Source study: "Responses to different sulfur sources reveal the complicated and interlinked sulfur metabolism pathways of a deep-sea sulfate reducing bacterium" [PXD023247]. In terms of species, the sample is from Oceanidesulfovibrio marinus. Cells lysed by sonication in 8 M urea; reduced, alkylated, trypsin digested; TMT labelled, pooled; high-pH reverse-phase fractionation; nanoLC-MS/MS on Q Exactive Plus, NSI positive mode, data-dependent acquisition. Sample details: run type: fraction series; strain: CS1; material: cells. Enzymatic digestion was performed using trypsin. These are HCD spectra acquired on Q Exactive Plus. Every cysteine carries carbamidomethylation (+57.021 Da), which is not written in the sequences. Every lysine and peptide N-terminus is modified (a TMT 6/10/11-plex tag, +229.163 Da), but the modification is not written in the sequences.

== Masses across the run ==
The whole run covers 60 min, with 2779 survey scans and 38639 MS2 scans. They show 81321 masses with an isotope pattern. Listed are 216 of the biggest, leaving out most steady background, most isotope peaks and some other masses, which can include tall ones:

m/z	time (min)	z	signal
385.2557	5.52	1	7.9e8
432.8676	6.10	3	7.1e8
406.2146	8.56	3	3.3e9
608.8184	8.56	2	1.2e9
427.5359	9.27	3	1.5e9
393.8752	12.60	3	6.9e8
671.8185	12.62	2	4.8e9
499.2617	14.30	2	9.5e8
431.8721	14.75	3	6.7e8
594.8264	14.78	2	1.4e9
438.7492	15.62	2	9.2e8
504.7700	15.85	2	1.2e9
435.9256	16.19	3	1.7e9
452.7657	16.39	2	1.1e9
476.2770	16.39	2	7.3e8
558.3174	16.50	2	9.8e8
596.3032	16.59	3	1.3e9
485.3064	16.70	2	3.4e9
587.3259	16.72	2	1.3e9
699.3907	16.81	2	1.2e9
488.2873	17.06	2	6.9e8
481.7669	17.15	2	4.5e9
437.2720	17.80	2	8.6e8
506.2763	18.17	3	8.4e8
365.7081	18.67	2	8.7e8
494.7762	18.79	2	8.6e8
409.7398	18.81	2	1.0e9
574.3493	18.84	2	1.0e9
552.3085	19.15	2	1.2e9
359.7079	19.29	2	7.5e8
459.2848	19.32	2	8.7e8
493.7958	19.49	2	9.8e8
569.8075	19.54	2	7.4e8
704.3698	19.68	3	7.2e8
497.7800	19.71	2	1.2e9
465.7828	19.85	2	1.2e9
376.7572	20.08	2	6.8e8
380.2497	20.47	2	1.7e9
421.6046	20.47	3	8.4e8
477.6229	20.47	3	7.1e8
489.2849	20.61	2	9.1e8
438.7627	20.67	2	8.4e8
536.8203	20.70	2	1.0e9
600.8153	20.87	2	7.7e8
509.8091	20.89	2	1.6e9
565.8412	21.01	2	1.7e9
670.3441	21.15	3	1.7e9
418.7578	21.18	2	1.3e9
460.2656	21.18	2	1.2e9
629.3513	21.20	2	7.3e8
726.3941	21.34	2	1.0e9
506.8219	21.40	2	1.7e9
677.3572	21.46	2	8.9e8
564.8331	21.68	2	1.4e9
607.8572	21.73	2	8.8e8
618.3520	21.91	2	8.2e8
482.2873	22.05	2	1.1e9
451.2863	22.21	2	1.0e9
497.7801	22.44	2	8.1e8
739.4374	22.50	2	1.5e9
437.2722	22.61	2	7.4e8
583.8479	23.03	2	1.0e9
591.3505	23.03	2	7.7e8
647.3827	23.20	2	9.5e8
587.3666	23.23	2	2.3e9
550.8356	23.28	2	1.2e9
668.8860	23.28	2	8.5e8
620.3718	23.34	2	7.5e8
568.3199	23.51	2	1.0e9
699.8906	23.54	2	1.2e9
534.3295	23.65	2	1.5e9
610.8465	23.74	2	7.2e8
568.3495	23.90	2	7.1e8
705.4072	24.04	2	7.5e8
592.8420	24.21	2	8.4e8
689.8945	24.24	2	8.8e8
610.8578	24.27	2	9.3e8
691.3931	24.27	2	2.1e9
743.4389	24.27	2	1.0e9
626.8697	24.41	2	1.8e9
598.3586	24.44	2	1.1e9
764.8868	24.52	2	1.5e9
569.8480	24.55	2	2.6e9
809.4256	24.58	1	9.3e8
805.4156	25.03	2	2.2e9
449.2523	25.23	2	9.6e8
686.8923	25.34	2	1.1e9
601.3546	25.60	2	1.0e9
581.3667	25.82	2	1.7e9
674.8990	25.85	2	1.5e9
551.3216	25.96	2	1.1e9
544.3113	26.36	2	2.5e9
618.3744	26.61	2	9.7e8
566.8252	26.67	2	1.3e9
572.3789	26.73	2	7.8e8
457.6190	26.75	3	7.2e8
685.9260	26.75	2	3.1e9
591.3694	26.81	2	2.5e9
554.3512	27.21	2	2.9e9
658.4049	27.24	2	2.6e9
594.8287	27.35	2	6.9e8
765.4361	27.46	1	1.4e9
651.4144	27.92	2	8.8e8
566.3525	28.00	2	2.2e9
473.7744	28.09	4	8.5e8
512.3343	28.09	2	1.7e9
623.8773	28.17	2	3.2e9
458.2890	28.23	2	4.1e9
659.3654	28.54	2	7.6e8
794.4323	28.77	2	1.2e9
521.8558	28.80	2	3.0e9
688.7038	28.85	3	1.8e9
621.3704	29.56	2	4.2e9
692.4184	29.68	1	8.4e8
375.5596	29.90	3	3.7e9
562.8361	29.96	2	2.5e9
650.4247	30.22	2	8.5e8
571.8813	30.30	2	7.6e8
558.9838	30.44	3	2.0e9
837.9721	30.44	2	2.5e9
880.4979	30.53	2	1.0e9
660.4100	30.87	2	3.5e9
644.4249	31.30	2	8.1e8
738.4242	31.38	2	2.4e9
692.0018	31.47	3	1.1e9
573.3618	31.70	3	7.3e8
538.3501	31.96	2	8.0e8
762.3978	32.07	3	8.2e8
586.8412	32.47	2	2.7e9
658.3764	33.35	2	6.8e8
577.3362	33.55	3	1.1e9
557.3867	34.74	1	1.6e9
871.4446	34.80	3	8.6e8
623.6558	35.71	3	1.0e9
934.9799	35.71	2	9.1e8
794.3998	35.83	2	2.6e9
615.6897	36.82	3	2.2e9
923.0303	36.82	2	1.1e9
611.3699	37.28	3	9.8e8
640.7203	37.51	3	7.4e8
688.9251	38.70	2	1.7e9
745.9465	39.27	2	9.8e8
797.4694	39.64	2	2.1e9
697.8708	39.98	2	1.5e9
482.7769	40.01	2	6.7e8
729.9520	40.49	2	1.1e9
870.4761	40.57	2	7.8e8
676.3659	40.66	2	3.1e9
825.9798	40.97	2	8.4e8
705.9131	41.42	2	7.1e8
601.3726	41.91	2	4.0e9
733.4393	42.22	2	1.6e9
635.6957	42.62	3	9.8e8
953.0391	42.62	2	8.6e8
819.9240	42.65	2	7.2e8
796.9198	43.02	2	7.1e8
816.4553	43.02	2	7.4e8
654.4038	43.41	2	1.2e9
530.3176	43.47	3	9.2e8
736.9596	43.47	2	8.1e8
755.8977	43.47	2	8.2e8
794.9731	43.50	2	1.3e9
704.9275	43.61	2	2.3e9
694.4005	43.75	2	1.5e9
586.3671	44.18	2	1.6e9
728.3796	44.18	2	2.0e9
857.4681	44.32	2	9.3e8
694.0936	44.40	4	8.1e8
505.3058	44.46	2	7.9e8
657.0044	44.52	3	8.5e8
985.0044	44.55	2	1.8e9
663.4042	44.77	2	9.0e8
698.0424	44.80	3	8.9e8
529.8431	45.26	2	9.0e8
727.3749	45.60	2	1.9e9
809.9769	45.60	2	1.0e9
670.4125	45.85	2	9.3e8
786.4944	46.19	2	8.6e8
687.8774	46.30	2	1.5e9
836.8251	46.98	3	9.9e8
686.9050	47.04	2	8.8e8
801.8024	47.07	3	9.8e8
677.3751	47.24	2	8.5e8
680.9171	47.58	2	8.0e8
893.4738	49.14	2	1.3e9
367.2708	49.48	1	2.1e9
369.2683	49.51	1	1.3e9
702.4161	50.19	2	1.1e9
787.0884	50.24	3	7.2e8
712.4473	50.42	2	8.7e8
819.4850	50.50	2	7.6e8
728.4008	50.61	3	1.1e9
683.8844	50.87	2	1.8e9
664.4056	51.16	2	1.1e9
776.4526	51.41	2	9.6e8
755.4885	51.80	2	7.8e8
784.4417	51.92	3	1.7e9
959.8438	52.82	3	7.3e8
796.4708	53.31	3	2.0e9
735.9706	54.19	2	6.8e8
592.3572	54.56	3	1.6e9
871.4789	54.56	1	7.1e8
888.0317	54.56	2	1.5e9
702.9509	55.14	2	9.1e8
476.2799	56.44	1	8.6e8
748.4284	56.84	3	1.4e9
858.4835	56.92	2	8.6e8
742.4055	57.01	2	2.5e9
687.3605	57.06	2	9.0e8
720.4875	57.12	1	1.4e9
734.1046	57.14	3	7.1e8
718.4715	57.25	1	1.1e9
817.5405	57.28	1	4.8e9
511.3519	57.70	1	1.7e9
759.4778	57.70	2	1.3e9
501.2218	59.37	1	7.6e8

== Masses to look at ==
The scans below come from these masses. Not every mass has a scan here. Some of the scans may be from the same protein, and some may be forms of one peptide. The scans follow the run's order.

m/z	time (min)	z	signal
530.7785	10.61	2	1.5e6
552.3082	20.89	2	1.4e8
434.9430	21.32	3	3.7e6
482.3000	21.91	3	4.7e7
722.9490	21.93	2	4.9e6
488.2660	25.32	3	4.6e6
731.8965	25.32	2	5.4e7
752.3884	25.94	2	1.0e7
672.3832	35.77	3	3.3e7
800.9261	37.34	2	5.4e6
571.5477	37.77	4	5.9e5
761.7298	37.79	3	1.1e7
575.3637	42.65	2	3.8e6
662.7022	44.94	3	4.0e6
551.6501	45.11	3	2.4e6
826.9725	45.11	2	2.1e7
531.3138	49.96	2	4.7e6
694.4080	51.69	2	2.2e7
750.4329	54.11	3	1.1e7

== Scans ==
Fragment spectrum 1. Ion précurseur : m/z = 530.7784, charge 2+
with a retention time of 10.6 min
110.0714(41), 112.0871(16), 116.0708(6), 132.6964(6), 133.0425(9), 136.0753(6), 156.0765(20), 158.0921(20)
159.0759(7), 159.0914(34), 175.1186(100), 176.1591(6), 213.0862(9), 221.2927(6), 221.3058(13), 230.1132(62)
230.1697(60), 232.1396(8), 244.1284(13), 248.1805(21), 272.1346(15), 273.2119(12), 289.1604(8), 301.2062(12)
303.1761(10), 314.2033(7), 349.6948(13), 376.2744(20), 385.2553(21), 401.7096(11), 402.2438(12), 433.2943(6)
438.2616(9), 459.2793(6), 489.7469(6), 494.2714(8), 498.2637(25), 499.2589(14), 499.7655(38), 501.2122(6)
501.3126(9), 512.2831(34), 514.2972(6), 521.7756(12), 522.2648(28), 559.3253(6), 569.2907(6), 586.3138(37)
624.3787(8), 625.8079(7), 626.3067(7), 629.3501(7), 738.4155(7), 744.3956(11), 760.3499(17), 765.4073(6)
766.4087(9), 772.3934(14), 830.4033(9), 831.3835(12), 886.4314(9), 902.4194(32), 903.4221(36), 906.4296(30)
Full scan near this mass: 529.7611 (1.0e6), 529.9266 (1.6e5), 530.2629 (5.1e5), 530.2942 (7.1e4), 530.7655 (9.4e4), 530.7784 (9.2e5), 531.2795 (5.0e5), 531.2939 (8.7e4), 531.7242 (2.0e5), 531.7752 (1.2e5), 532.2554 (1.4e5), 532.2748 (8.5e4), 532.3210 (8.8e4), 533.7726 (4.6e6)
Peaks accounted for: 112.0871 R-NH3 immonium, 158.0921 y1-NH3, 159.0914 W immonium, 175.1186 y1, 230.1697 intact tag, 272.1346 y2-NH3, 273.2119 a1, 289.1604 y2, 301.2062 b1, 521.7756 parent-H2O^2+, 522.2648 parent-NH3^2+, 569.2907 b5-NH3, 586.3138 b5, 744.3956 a6, 760.3499 y7, 772.3934 b6, 886.4314 b7
ID: AGGGNWNR, good, 95%

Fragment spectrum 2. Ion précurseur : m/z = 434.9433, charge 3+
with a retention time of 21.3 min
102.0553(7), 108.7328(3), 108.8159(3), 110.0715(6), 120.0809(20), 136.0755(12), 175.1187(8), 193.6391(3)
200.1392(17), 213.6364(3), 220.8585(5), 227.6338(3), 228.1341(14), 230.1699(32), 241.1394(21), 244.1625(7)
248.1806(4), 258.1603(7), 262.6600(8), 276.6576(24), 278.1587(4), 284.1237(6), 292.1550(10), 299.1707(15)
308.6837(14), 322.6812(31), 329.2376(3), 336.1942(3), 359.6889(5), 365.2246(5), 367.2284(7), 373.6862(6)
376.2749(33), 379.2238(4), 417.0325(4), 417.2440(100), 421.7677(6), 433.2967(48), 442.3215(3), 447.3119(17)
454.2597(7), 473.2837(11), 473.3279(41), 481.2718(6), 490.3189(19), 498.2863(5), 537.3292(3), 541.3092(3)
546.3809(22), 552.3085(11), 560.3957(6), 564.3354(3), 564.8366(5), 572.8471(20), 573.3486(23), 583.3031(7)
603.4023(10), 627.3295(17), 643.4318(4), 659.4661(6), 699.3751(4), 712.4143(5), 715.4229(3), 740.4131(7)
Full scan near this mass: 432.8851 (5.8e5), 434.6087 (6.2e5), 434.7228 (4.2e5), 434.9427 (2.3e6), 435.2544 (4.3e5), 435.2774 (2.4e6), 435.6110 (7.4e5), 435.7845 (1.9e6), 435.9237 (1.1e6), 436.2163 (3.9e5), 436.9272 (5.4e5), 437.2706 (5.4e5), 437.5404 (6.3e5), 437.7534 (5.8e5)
Peaks accounted for: 102.0553 E immonium, 193.6391 b1^2+, 230.1699 intact tag, 258.1603 b2^2+, 322.6812 b3^2+, 376.2749 y1, 379.2238 b4^2+, 433.2967 y2, 498.2863 b2-NH3, 546.3809 y3, 627.3295 b3-NH3, 659.4661 y4, 740.4131 b4-NH3
ID: REEILGK, good, 95%

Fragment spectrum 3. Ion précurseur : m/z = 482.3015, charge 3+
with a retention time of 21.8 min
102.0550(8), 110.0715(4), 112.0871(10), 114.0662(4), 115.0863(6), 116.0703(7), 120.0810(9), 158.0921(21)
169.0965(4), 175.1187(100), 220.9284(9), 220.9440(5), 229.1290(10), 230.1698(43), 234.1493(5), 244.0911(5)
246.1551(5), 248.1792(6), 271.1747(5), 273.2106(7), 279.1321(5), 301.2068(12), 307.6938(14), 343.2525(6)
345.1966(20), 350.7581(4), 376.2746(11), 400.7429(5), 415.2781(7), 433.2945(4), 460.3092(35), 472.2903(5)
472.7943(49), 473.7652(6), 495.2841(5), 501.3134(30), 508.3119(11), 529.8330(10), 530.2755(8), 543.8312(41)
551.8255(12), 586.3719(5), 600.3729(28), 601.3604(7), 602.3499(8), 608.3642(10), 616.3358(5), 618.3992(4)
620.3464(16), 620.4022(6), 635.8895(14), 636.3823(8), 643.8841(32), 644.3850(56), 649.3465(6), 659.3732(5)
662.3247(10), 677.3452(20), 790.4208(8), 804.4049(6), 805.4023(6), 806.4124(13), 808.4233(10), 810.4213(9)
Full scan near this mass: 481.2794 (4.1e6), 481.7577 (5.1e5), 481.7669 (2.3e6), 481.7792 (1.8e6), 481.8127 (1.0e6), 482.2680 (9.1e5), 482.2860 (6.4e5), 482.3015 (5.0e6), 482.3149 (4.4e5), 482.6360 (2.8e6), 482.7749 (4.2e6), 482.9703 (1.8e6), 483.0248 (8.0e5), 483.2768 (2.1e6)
Peaks accounted for: 102.0550 E immonium, 112.0871 R-NH3 immonium, 158.0921 y1-NH3, 175.1187 y1, 229.1290 y2-NH3, 230.1698 intact tag, 246.1551 y2, 343.2525 b1, 350.7581 b2^2+, 415.2781 b3^2+, 472.7943 b4^2+, 501.3134 y5, 508.3119 b5^2+, 543.8312 b6^2+, 551.8255 y8^2+, 600.3729 b7^2+, 616.3358 y6, 635.8895 b8^2+
ID: IKEDAALAR, firm, 99%

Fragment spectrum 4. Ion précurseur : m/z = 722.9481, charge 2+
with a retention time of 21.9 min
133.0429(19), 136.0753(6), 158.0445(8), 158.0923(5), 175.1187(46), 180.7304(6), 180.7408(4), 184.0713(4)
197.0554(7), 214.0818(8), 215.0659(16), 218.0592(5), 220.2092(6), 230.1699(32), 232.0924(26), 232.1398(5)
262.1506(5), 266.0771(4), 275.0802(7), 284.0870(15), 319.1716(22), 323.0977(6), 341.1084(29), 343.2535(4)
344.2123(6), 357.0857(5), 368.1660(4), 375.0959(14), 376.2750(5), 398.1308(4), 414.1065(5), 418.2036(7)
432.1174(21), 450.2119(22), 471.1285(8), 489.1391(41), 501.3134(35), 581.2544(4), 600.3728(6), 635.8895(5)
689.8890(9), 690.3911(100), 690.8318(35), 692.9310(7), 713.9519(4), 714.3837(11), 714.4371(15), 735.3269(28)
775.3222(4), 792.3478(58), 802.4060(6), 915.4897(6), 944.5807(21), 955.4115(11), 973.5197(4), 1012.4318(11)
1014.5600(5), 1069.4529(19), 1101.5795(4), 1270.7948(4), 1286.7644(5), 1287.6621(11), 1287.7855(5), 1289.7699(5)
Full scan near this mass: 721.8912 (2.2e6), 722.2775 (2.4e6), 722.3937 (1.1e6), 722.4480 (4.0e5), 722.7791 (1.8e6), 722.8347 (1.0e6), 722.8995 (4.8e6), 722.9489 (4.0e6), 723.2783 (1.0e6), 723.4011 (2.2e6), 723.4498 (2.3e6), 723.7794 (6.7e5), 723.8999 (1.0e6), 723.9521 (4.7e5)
The same neutral mass as scan 3, in a different charge state and at about the same time. Shared peaks include that scan's b1, b7^2+, b8^2+, y1 and y5.
Peaks accounted for: 158.0923 y1-NH3, 175.1187 y1, 230.1699 intact tag, 343.2535 b1, 501.3134 y5, 600.3728 b7^2+, 635.8895 b8^2+, 714.4371 parent-NH3^2+, 944.5807 b4
ID: IKEDAALAR, good, 95%
Probable co-eluting peptide: NQCGLIVAGQR, 2+, precursor 722.90. Ions: 802.4060 b5, 915.4897 b6, 973.5197 y9, 1014.5600 b7, 1101.5795 y10

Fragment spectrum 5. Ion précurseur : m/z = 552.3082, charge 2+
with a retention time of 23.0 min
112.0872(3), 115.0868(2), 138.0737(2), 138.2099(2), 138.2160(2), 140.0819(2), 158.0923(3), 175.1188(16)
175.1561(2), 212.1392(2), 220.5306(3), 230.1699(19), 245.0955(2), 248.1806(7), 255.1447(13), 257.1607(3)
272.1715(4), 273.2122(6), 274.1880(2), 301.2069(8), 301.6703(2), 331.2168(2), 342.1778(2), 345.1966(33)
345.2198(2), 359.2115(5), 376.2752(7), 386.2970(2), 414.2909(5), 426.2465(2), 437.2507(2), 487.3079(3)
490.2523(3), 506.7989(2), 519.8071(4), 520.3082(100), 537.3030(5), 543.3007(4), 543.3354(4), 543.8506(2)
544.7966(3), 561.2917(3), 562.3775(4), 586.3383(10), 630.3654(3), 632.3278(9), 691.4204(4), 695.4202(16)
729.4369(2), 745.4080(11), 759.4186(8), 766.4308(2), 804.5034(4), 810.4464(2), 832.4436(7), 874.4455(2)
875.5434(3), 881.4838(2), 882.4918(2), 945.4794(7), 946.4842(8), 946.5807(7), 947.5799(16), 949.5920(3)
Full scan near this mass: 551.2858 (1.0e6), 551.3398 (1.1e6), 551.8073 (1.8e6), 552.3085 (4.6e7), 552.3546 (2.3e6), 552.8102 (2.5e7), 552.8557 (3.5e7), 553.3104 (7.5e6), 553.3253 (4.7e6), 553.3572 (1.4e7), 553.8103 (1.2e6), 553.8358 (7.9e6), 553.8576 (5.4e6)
Peaks accounted for: 112.0872 R-NH3 immonium, 158.0923 y1-NH3, 175.1188 y1, 230.1699 intact tag, 255.1447 y2-NH3, 272.1715 y2, 331.2168 a1, 342.1778 y3-NH3, 359.2115 b1, 490.2523 b2, 543.3007 parent-H2O^2+, 561.2917 b3, 632.3278 b4, 745.4080 b5, 832.4436 b6
ID: EMAALSPR, firm, 99%

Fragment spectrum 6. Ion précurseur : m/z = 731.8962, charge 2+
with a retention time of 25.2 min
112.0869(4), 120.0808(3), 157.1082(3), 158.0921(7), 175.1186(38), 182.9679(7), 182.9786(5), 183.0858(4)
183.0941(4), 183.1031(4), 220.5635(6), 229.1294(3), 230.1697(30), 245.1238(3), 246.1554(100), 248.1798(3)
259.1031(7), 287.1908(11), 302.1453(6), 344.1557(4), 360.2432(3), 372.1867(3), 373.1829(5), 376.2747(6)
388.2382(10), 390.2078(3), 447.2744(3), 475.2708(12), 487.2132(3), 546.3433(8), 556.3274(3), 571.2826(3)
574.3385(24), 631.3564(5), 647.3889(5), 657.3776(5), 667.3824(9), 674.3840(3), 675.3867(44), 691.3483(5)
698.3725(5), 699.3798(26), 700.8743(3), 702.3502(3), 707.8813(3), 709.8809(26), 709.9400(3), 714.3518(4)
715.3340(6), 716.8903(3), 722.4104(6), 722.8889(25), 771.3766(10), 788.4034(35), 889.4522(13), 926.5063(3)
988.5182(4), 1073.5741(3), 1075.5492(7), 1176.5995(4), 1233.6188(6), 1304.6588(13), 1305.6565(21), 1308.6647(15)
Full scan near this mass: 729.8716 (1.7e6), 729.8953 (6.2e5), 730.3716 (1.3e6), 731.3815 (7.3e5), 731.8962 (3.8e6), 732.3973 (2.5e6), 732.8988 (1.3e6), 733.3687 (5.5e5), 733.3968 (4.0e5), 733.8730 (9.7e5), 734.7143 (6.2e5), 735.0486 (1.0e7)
Peaks accounted for: 112.0869 R-NH3 immonium, 120.0808 F immonium, 157.1082 y1-H2O, 158.0921 y1-NH3, 175.1186 y1, 230.1697 intact tag, 245.1238 y2-NH3, 287.1908 b1, 302.1453 y3-NH3, 360.2432 a2, 373.1829 y4-NH3, 388.2382 b2, 390.2078 y4, 447.2744 a3, 475.2708 b3, 546.3433 a4, 556.3274 b4-H2O, 574.3385 b4, 647.3889 a5, 657.3776 b5-H2O, 675.3867 b5, 691.3483 y7, 722.8889 parent-H2O^2+, 771.3766 y8-NH3, 788.4034 y8, 889.4522 y9, 926.5063 b8, 988.5182 y10, 1073.5741 b9, 1075.5492 y11, 1176.5995 y12
ID: GTSVTPPGFAGSR, firm, 99%

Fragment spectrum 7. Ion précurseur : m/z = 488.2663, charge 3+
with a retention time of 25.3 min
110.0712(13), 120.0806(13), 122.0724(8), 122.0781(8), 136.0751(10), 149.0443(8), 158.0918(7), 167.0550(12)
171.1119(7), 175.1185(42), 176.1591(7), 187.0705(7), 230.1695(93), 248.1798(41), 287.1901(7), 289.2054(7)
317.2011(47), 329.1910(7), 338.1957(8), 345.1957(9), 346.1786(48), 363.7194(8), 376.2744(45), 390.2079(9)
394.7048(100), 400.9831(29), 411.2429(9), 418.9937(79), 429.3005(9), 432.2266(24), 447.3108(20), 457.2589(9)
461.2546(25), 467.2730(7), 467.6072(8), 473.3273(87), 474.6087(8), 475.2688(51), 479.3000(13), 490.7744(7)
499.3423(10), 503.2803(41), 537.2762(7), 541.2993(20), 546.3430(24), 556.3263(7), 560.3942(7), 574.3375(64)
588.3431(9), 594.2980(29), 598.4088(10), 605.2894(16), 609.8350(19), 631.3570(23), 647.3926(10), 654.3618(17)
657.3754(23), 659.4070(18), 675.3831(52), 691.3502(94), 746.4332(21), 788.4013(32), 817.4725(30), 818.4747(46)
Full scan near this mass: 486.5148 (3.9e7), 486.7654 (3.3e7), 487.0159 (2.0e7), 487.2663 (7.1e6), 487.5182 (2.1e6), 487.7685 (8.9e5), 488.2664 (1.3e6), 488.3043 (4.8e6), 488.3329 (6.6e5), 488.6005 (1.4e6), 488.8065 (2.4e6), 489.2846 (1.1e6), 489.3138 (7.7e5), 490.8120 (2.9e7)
The same neutral mass as scan 6, at another charge and at about the same time. Recurring here: that scan's b1, b3, b4, b5, y1, y4, y7 and y8.
Peaks accounted for: 120.0806 F immonium, 158.0918 y1-NH3, 175.1185 y1, 230.1695 intact tag, 287.1901 b1, 346.1786 y7^2+, 390.2079 y4, 394.7048 y8^2+, 457.2589 b3-H2O, 475.2688 b3, 537.2762 y5, 546.3430 a4, 556.3263 b4-H2O, 574.3375 b4, 594.2980 y6, 647.3926 a5, 657.3754 b5-H2O, 675.3831 b5, 691.3502 y7, 788.4013 y8
ID: GTSVTPPGFAGSR, firm, 99%

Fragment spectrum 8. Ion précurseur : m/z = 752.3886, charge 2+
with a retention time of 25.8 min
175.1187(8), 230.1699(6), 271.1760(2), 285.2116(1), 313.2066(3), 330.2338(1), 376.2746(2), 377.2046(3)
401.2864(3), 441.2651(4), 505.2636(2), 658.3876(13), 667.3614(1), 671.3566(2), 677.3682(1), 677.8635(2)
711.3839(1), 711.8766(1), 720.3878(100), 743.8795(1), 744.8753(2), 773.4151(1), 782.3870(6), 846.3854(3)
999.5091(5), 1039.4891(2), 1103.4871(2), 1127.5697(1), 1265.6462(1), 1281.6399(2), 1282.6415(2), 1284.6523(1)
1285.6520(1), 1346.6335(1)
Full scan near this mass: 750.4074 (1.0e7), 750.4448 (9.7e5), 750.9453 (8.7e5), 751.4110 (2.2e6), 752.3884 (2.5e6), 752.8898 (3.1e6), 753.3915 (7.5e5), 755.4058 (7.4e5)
Peaks accounted for: 175.1187 y1, 230.1699 intact tag, 271.1760 y2-NH3, 377.2046 b1, 401.2864 y3, 441.2651 b2-CH4SO, 505.2636 b2, 658.3876 y6, 667.3614 b4-CH4SO, 720.3878 parent-CH4SO^2+, 743.8795 parent-NH3^2+, 773.4151 y7, 782.3870 b5-CH4SO, 846.3854 b5, 999.5091 y9, 1039.4891 b8-CH4SO, 1103.4871 b8, 1127.5697 y10
ID: M(ox)QPEDAGELLR, firm, 99%

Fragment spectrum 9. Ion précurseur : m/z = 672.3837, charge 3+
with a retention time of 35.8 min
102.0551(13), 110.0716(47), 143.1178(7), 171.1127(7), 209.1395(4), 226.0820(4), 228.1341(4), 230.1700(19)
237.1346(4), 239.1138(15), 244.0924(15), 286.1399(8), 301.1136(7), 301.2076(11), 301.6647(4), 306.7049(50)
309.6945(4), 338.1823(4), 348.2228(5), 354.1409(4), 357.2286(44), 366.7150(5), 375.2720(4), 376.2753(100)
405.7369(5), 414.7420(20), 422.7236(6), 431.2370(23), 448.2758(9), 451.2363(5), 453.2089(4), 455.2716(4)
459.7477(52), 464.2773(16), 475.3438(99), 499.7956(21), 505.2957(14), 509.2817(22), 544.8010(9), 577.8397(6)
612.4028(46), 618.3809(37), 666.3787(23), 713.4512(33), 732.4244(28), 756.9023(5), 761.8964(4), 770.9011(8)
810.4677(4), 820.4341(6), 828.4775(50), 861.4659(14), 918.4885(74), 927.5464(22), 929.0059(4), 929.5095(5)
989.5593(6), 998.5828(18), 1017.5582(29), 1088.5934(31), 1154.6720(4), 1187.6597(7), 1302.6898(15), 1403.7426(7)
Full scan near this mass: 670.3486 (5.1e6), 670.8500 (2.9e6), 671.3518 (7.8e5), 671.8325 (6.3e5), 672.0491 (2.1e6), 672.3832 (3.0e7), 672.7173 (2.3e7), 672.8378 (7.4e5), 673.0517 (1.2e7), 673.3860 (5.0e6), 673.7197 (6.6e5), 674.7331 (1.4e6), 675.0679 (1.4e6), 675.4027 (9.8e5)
Peaks accounted for: 102.0551 E immonium, 110.0716 H immonium, 143.1178 internal-GI-CO, 171.1127 internal-GI, 209.1395 internal-HV-CO, 226.0820 internal-NE-H2O, 228.1341 internal-IN, 230.1700 intact tag, 237.1346 internal-HV, 239.1138 internal-TH, 244.0924 internal-NE, 286.1399 internal-EGV, 301.1136 internal-NEG, 301.2076 b1, 306.7049 y3^2+, 338.1823 internal-THV, 348.2228 y4-H2O^2+, 354.1409 internal-DTH, 357.2286 y4^2+, 376.2753 y1, 405.7369 y5-H2O^2+, 414.7420 y5^2+, 448.2758 b2, 453.2089 internal-VDTH, 455.2716 y6-H2O^2+, 464.2773 y6^2+, 475.3438 y2, 499.7956 y7^2+, 505.2957 b3, 577.8397 y9^2+, 612.4028 y3, 618.3809 b4, 666.3787 parent-H2O^3+, 713.4512 y4, 732.4244 b5, 761.8964 b13-H2O^2+, 770.9011 b13^2+, 810.4677 y5-H2O, 820.4341 b14^2+, 828.4775 y5, 861.4659 b6, 918.4885 b7, 927.5464 y6, 989.5593 a8, 998.5828 y7, 1017.5582 b8, 1088.5934 b9, 1154.6720 y9, 1187.6597 b10, 1302.6898 b11, 1403.7426 b12
ID: AFGINEGVAVDTHVK, firm, 99%

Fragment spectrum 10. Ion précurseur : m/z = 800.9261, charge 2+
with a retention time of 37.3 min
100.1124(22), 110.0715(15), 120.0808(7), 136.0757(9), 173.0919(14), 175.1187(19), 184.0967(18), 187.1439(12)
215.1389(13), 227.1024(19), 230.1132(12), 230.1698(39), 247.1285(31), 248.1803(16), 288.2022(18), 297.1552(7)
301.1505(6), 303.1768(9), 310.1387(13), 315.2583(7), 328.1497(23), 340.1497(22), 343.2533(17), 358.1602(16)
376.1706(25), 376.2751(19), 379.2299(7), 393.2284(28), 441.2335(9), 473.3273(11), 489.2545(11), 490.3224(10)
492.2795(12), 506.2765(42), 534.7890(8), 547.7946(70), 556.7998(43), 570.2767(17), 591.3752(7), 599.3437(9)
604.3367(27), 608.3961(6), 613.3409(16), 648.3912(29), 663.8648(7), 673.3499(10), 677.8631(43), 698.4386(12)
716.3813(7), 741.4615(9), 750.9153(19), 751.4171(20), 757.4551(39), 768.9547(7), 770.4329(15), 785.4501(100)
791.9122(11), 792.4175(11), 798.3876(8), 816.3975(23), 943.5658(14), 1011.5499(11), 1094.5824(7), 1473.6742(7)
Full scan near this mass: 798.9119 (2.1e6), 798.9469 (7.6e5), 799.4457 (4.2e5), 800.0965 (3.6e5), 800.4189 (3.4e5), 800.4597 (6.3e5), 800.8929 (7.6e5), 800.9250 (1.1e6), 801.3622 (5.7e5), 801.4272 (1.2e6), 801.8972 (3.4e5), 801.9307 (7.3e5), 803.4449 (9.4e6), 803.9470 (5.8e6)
Peaks accounted for: no ion series assigned
ID: no peptide assigned

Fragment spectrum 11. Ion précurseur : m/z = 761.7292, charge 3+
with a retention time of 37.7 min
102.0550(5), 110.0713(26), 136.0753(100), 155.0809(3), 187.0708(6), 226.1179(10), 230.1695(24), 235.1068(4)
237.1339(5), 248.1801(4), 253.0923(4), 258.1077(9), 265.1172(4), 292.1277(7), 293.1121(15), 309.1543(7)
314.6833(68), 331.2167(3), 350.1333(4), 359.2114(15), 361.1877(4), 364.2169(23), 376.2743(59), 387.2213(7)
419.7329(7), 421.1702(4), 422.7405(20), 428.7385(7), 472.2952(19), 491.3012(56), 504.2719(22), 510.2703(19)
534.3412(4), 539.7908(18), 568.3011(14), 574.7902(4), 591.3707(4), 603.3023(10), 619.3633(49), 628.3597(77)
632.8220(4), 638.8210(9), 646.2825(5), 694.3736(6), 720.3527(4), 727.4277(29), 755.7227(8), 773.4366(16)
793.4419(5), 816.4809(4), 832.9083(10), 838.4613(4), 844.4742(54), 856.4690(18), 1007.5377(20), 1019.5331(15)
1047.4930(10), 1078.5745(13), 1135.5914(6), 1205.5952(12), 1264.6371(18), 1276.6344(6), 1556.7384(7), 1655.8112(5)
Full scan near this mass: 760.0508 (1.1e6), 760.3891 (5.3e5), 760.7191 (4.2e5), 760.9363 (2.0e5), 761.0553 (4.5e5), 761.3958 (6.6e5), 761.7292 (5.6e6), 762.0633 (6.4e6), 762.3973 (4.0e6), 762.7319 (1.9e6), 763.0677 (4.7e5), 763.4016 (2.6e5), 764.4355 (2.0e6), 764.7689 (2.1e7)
Peaks accounted for: 102.0550 E immonium, 110.0713 H immonium, 136.0753 Y immonium, 155.0809 internal-PG, 187.0708 internal-GE, 226.1179 internal-PGA, 230.1695 intact tag, 235.1068 internal-AY, 237.1339 internal-VH, 253.0923 internal-HD, 258.1077 internal-AGE, 265.1172 internal-EY-CO, 292.1277 internal-GAY, 293.1121 internal-EY, 314.6833 y3^2+, 331.2167 a1, 350.1333 internal-GEY, 359.2114 b1, 364.2169 y4^2+, 376.2743 y1, 419.7329 y5-H2O^2+, 421.1702 internal-YAGE, 428.7385 y5^2+, 472.2952 b2, 491.3012 y2, 510.2703 y6^2+, 574.7902 y7^2+, 591.3707 a3, 603.3023 y8^2+, 619.3633 b3, 628.3597 y3, 638.8210 y9^2+, 720.3527 y10^2+, 727.4277 y4, 755.7227 parent-H2O^3+, 773.4366 b5, 816.4809 a6, 832.9083 y13^2+, 838.4613 y5-H2O, 844.4742 b6, 856.4690 y5, 1007.5377 b7, 1019.5331 y6, 1078.5745 b8, 1135.5914 b9, 1205.5952 y8, 1264.6371 b10, 1276.6344 y9, 1556.7384 b12, 1655.8112 b13
ID: EIFPGAYAGEYEVHDK, firm, 99%

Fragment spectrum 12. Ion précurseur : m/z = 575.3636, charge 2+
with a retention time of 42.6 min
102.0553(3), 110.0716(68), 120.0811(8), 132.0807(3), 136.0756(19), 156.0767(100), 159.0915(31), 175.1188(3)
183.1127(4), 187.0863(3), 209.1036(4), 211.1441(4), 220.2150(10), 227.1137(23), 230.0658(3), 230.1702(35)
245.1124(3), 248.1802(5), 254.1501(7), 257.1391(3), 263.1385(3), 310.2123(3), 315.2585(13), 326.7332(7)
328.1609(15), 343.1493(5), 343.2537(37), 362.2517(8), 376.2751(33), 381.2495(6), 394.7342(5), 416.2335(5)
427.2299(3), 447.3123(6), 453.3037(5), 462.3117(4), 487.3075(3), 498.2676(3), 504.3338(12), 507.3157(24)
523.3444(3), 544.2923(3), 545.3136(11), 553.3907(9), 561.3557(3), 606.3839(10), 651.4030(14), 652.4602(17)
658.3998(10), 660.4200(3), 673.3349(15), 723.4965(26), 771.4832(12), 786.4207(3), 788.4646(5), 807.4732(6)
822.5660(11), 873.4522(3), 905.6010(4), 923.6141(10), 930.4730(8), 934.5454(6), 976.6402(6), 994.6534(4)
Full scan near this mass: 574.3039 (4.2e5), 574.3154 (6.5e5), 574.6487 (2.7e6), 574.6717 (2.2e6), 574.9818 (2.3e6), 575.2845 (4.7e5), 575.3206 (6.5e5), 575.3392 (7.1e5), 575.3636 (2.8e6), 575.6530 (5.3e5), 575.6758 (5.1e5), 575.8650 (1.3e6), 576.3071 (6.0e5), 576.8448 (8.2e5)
Peaks accounted for: 110.0716 H immonium, 156.0767 y1, 209.1036 y2-H2O, 211.1441 internal-PI, 227.1137 y2, 230.1702 intact tag, 310.2123 internal-PIV, 315.2585 a1, 328.1609 y3, 343.2537 b1, 381.2495 internal-PIVA, 427.2299 y4, 498.2676 y5, 553.3907 b3, 652.4602 b4, 723.4965 b5, 807.4732 y8, 822.5660 b6, 905.6010 b7-H2O, 923.6141 b7, 976.6402 b8-H2O, 994.6534 b8
ID: IPIVAVTAH, firm, 99%

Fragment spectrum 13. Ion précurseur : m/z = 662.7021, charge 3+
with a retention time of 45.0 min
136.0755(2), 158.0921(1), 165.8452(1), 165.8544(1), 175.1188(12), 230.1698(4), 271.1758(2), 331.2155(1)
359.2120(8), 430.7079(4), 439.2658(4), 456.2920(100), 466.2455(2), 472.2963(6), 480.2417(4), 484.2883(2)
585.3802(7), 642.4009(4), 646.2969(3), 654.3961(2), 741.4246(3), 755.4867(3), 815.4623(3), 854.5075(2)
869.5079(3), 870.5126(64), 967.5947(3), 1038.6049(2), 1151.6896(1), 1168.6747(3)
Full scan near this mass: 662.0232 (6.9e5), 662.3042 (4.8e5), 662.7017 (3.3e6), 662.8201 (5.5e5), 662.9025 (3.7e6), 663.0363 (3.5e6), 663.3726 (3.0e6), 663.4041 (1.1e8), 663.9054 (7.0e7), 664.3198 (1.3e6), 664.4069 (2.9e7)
Peaks accounted for: 136.0755 Y immonium, 158.0921 y1-NH3, 175.1188 y1, 230.1698 intact tag, 331.2155 b1, 430.7079 b5^2+, 480.2417 b6^2+, 815.4623 y7
ID: THYDNVVLPLLESTR, good, 90%

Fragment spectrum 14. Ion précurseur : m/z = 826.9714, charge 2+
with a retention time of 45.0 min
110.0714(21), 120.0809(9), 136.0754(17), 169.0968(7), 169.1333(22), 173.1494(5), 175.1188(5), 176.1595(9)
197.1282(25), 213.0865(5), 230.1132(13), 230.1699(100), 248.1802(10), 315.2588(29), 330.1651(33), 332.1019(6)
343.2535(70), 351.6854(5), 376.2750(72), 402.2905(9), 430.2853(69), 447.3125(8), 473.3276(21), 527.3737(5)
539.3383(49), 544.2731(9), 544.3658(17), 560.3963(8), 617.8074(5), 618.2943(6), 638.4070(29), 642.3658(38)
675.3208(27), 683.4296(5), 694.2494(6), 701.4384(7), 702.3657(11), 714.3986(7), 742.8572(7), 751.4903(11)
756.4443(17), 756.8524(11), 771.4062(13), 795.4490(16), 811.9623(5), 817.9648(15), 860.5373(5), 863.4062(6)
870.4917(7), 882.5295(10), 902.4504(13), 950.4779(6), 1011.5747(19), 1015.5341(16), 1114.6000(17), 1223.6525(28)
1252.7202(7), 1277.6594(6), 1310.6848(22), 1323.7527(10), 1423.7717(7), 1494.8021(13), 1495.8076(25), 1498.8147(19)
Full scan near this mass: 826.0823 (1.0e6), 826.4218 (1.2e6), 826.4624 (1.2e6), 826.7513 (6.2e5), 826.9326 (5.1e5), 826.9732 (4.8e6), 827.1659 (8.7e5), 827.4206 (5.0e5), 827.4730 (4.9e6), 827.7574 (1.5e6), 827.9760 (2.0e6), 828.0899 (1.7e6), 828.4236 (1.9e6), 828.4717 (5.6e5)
Peaks accounted for: 136.0754 Y immonium, 213.0865 internal-PD, 230.1699 intact tag, 315.2588 a1, 343.2535 b1, 376.2750 y1, 402.2905 a2, 430.2853 b2, 539.3383 y2, 638.4070 y3, 642.3658 b4, 751.4903 y4, 771.4062 b5, 817.9648 parent-H2O^2+, 882.5295 y5, 902.4504 b6, 1011.5747 y6, 1015.5341 b7, 1114.6000 b8, 1223.6525 y8, 1277.6594 b9, 1310.6848 y9
ID: LSPDEMIVYK, firm, 99%

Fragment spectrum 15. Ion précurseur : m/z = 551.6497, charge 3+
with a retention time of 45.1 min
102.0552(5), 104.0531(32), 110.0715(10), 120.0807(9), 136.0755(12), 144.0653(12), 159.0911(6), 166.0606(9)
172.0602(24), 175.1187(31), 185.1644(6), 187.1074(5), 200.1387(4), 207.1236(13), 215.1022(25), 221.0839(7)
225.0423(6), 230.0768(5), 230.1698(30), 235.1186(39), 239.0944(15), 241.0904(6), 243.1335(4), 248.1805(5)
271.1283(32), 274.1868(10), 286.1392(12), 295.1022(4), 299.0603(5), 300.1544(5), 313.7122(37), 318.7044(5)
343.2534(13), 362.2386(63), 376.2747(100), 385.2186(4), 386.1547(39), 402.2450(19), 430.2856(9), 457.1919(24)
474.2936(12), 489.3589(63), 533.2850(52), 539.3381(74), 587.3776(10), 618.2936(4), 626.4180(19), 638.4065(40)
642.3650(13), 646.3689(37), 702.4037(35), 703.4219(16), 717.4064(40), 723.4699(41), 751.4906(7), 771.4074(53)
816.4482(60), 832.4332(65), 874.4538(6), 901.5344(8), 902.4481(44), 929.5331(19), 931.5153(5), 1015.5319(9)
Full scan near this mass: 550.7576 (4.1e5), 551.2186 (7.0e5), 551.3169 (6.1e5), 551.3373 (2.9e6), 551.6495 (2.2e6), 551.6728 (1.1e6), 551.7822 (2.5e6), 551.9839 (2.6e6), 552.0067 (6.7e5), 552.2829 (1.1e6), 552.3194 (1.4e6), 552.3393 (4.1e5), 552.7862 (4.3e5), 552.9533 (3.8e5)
Same neutral mass as scan 14, at another charge and at about the same time. Shared peaks include scan 14's b4, b5, b6, b7, y1, y2, y3 and y4.
Peaks accounted for: 102.0552 E immonium, 104.0531 M immonium, 136.0755 Y immonium, 230.1698 intact tag, 343.2534 b1, 376.2747 y1, 430.2856 b2, 539.3381 y2, 638.4065 y3, 642.3650 b4, 751.4906 y4, 771.4074 b5, 874.4538 a6, 902.4481 b6, 1015.5319 b7
ID: LSPDEMIVYK, firm, 99%

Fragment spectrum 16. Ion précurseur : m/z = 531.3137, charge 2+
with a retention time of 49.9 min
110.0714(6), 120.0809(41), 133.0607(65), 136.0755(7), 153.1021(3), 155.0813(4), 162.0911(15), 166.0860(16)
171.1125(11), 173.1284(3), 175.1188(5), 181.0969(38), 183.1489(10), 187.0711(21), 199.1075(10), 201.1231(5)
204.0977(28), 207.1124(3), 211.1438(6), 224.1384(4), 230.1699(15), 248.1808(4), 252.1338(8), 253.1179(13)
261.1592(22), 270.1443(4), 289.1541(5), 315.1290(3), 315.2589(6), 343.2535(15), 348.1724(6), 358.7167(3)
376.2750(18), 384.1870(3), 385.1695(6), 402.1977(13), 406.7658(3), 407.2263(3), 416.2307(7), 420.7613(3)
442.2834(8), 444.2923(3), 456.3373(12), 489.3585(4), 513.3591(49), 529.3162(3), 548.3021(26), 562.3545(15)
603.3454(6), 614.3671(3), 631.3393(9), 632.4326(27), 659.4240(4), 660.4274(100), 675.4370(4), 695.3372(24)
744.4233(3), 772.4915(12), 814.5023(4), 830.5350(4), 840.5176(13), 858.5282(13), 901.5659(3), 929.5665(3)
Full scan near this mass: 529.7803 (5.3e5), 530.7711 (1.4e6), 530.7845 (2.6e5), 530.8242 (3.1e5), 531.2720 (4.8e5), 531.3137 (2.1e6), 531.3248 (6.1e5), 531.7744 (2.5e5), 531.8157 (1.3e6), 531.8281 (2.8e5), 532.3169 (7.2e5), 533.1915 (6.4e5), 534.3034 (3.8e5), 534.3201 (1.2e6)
Peaks accounted for: 120.0809 F immonium, 133.0607 y1, 171.1125 internal-LG, 181.0969 internal-PT-H2O, 187.0711 y2-NH3, 199.1075 internal-PT, 204.0977 y2, 230.1699 intact tag, 252.1338 internal-PTA-H2O, 270.1443 internal-PTA, 315.2589 a1, 343.2535 b1, 384.1870 y4-H2O, 385.1695 y4-NH3, 402.1977 y4, 456.3373 b2, 513.3591 b3, 632.4326 a4, 660.4274 b4, 830.5350 a6, 840.5176 b6-H2O, 858.5282 b6, 901.5659 a7, 929.5665 b7
ID: LLGFPTAN, firm, 99%

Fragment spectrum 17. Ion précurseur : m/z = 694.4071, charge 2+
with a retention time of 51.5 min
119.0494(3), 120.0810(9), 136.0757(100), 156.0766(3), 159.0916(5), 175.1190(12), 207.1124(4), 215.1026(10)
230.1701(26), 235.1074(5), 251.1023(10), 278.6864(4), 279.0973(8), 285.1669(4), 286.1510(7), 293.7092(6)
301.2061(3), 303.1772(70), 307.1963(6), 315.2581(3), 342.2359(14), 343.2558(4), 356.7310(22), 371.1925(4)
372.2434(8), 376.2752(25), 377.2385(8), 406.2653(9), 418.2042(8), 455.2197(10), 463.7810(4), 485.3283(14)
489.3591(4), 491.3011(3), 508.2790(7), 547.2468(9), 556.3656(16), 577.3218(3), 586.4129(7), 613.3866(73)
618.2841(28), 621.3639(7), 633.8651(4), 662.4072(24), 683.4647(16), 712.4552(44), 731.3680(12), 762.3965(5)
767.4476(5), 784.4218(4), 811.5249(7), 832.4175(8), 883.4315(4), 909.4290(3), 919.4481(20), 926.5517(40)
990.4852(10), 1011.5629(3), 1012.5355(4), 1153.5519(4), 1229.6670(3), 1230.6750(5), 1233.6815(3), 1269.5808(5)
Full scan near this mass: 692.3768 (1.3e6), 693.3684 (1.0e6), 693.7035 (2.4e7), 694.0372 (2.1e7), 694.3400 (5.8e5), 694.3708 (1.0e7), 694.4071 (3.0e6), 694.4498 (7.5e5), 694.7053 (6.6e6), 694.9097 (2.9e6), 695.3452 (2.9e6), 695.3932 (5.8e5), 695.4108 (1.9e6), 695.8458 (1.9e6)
Peaks accounted for: 120.0810 F immonium, 136.0757 Y immonium, 230.1701 intact tag, 376.2752 y1, 377.2385 b1, 491.3011 y2, 508.2790 b2, 621.3639 b3, 767.4476 y4, 784.4218 b4, 1011.5629 y6, 1012.5355 b6
ID: FMIYLDK, firm, 99%
Probable co-eluting peptide: AALAGVVDYASTLAEDQR, 3+, precursor 693.70. Ions: 175.1190 y1, 303.1772 y2, 372.2434 b2, 418.2042 y3, 485.3283 b3, 547.2468 y4, 556.3656 b4, 613.3866 b5, 618.2841 y5, 712.4552 b6, 731.3680 y6, 811.5249 b7, 832.4175 y7, 919.4481 y8, 926.5517 b8, 990.4852 y9, 1153.5519 y10

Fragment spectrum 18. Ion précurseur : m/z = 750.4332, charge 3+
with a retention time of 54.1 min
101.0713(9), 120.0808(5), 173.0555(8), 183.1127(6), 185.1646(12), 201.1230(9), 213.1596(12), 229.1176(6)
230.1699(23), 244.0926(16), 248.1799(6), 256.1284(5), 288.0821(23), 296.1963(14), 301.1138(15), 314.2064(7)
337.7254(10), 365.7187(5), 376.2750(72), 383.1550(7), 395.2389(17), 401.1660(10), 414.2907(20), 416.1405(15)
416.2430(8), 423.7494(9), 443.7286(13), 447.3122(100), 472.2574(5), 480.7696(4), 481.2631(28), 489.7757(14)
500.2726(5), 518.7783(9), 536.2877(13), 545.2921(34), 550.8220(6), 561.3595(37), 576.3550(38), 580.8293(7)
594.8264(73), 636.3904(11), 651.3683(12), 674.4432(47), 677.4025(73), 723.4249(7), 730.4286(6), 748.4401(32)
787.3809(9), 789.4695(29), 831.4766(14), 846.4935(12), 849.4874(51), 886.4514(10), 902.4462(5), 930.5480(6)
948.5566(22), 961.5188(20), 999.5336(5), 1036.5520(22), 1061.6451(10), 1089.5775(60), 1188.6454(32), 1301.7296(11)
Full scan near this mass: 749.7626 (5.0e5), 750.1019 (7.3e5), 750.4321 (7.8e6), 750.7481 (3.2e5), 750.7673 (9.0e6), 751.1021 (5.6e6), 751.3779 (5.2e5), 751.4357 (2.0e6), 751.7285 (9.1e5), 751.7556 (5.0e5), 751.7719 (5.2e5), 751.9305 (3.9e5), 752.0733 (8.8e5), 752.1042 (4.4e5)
Peaks accounted for: 101.0713 Q immonium, 120.0808 F immonium, 173.0555 internal-DG, 183.1127 internal-VT-H2O, 185.1646 internal-VL-CO, 201.1230 internal-VT, 213.1596 internal-VL, 229.1176 internal-LD, 230.1699 intact tag, 244.0926 internal-DQ, 288.0821 internal-DGD, 296.1963 internal-LVT-H2O, 301.1138 internal-GDQ, 314.2064 internal-LVT, 365.7187 y5-H2O^2+, 376.2750 y1, 401.1660 internal-LDGD, 414.2907 b2, 416.1405 internal-DGDQ, 416.2430 y6-H2O^2+, 447.3122 y2, 561.3595 b3, 576.3550 y3, 674.4432 b4, 677.4025 y4, 730.4286 y5-H2O, 748.4401 y5, 789.4695 b5, 831.4766 y6-H2O, 846.4935 b6, 849.4874 y6, 930.5480 y7-H2O, 948.5566 y7, 961.5188 b7, 1061.6451 y8, 1089.5775 b8, 1188.6454 b9, 1301.7296 b10
ID: AIFLDGDQVLVTATEAK, firm, 99%

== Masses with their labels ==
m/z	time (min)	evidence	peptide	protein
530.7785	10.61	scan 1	AGGGNWNR	histidine kinase (A0A6P1ZL53)
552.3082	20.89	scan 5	EMAALSPR	Riboflavin biosynthesis protein (A0A6M4XED9)
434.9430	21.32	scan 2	REEILGK	histidine kinase (A0A6P1ZL53)
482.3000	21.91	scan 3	IKEDAALAR	Riboflavin biosynthesis protein (A0A6M4XED9)
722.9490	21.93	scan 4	IKEDAALAR	Riboflavin biosynthesis protein (A0A6M4XED9)
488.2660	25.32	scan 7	GTSVTPPGFAGSR	nuoB
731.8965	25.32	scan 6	GTSVTPPGFAGSR	nuoB
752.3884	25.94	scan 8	M(ox)QPEDAGELLR	nuoB
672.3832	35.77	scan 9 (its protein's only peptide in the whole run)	AFGINEGVAVDTHVK	nth (rests on one peptide)
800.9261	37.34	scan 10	unknown	-
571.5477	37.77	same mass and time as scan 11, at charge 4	EIFPGAYAGEYEVHDK	histidine kinase (A0A6P1ZL53)
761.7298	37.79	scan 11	EIFPGAYAGEYEVHDK	histidine kinase (A0A6P1ZL53)
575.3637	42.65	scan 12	IPIVAVTAH	histidine kinase (A0A6P1ZL53)
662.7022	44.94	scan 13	THYDNVVLPLLESTR	Tetratricopeptide repeat protein (A0A6P1ZDE5)
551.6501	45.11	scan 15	LSPDEMIVYK	Tetratricopeptide repeat protein (A0A6P1ZDE5)
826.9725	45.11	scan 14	LSPDEMIVYK	Tetratricopeptide repeat protein (A0A6P1ZDE5)
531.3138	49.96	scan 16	LLGFPTAN	Riboflavin biosynthesis protein (A0A6M4XED9)
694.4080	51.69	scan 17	FMIYLDK	Tetratricopeptide repeat protein (A0A6P1ZDE5)
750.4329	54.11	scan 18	AIFLDGDQVLVTATEAK	Tetratricopeptide repeat protein (A0A6P1ZDE5)

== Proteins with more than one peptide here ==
- Scans 1, 2, 11 and 12: 4 peptides of histidine kinase (DQK91_03960, A0A6P1ZL53). These scans cover residues 189-195, 199-214, 608-615 and 617-625 of its 665 residues.
- Scans 3, 4, 5 and 16: 3 peptides of Riboflavin biosynthesis protein (DQK91_03185, A0A6M4XED9). These scans cover residues 98-105, 204-211 and 295-303 of its 313 residues.
- Scans 6, 7 and 8: 2 peptides of Multifunctional fusion protein (nuoB, A0ABX6NNN2). These scans cover residues 190-202 and 386-396 of its 791 residues.
- Scans 13, 14, 15, 17 and 18: 4 peptides of Tetratricopeptide repeat protein (DQK91_19970, A0A6P1ZDE5). These scans cover residues 33-49, 73-87, 100-109 and 221-227 of its 342 residues.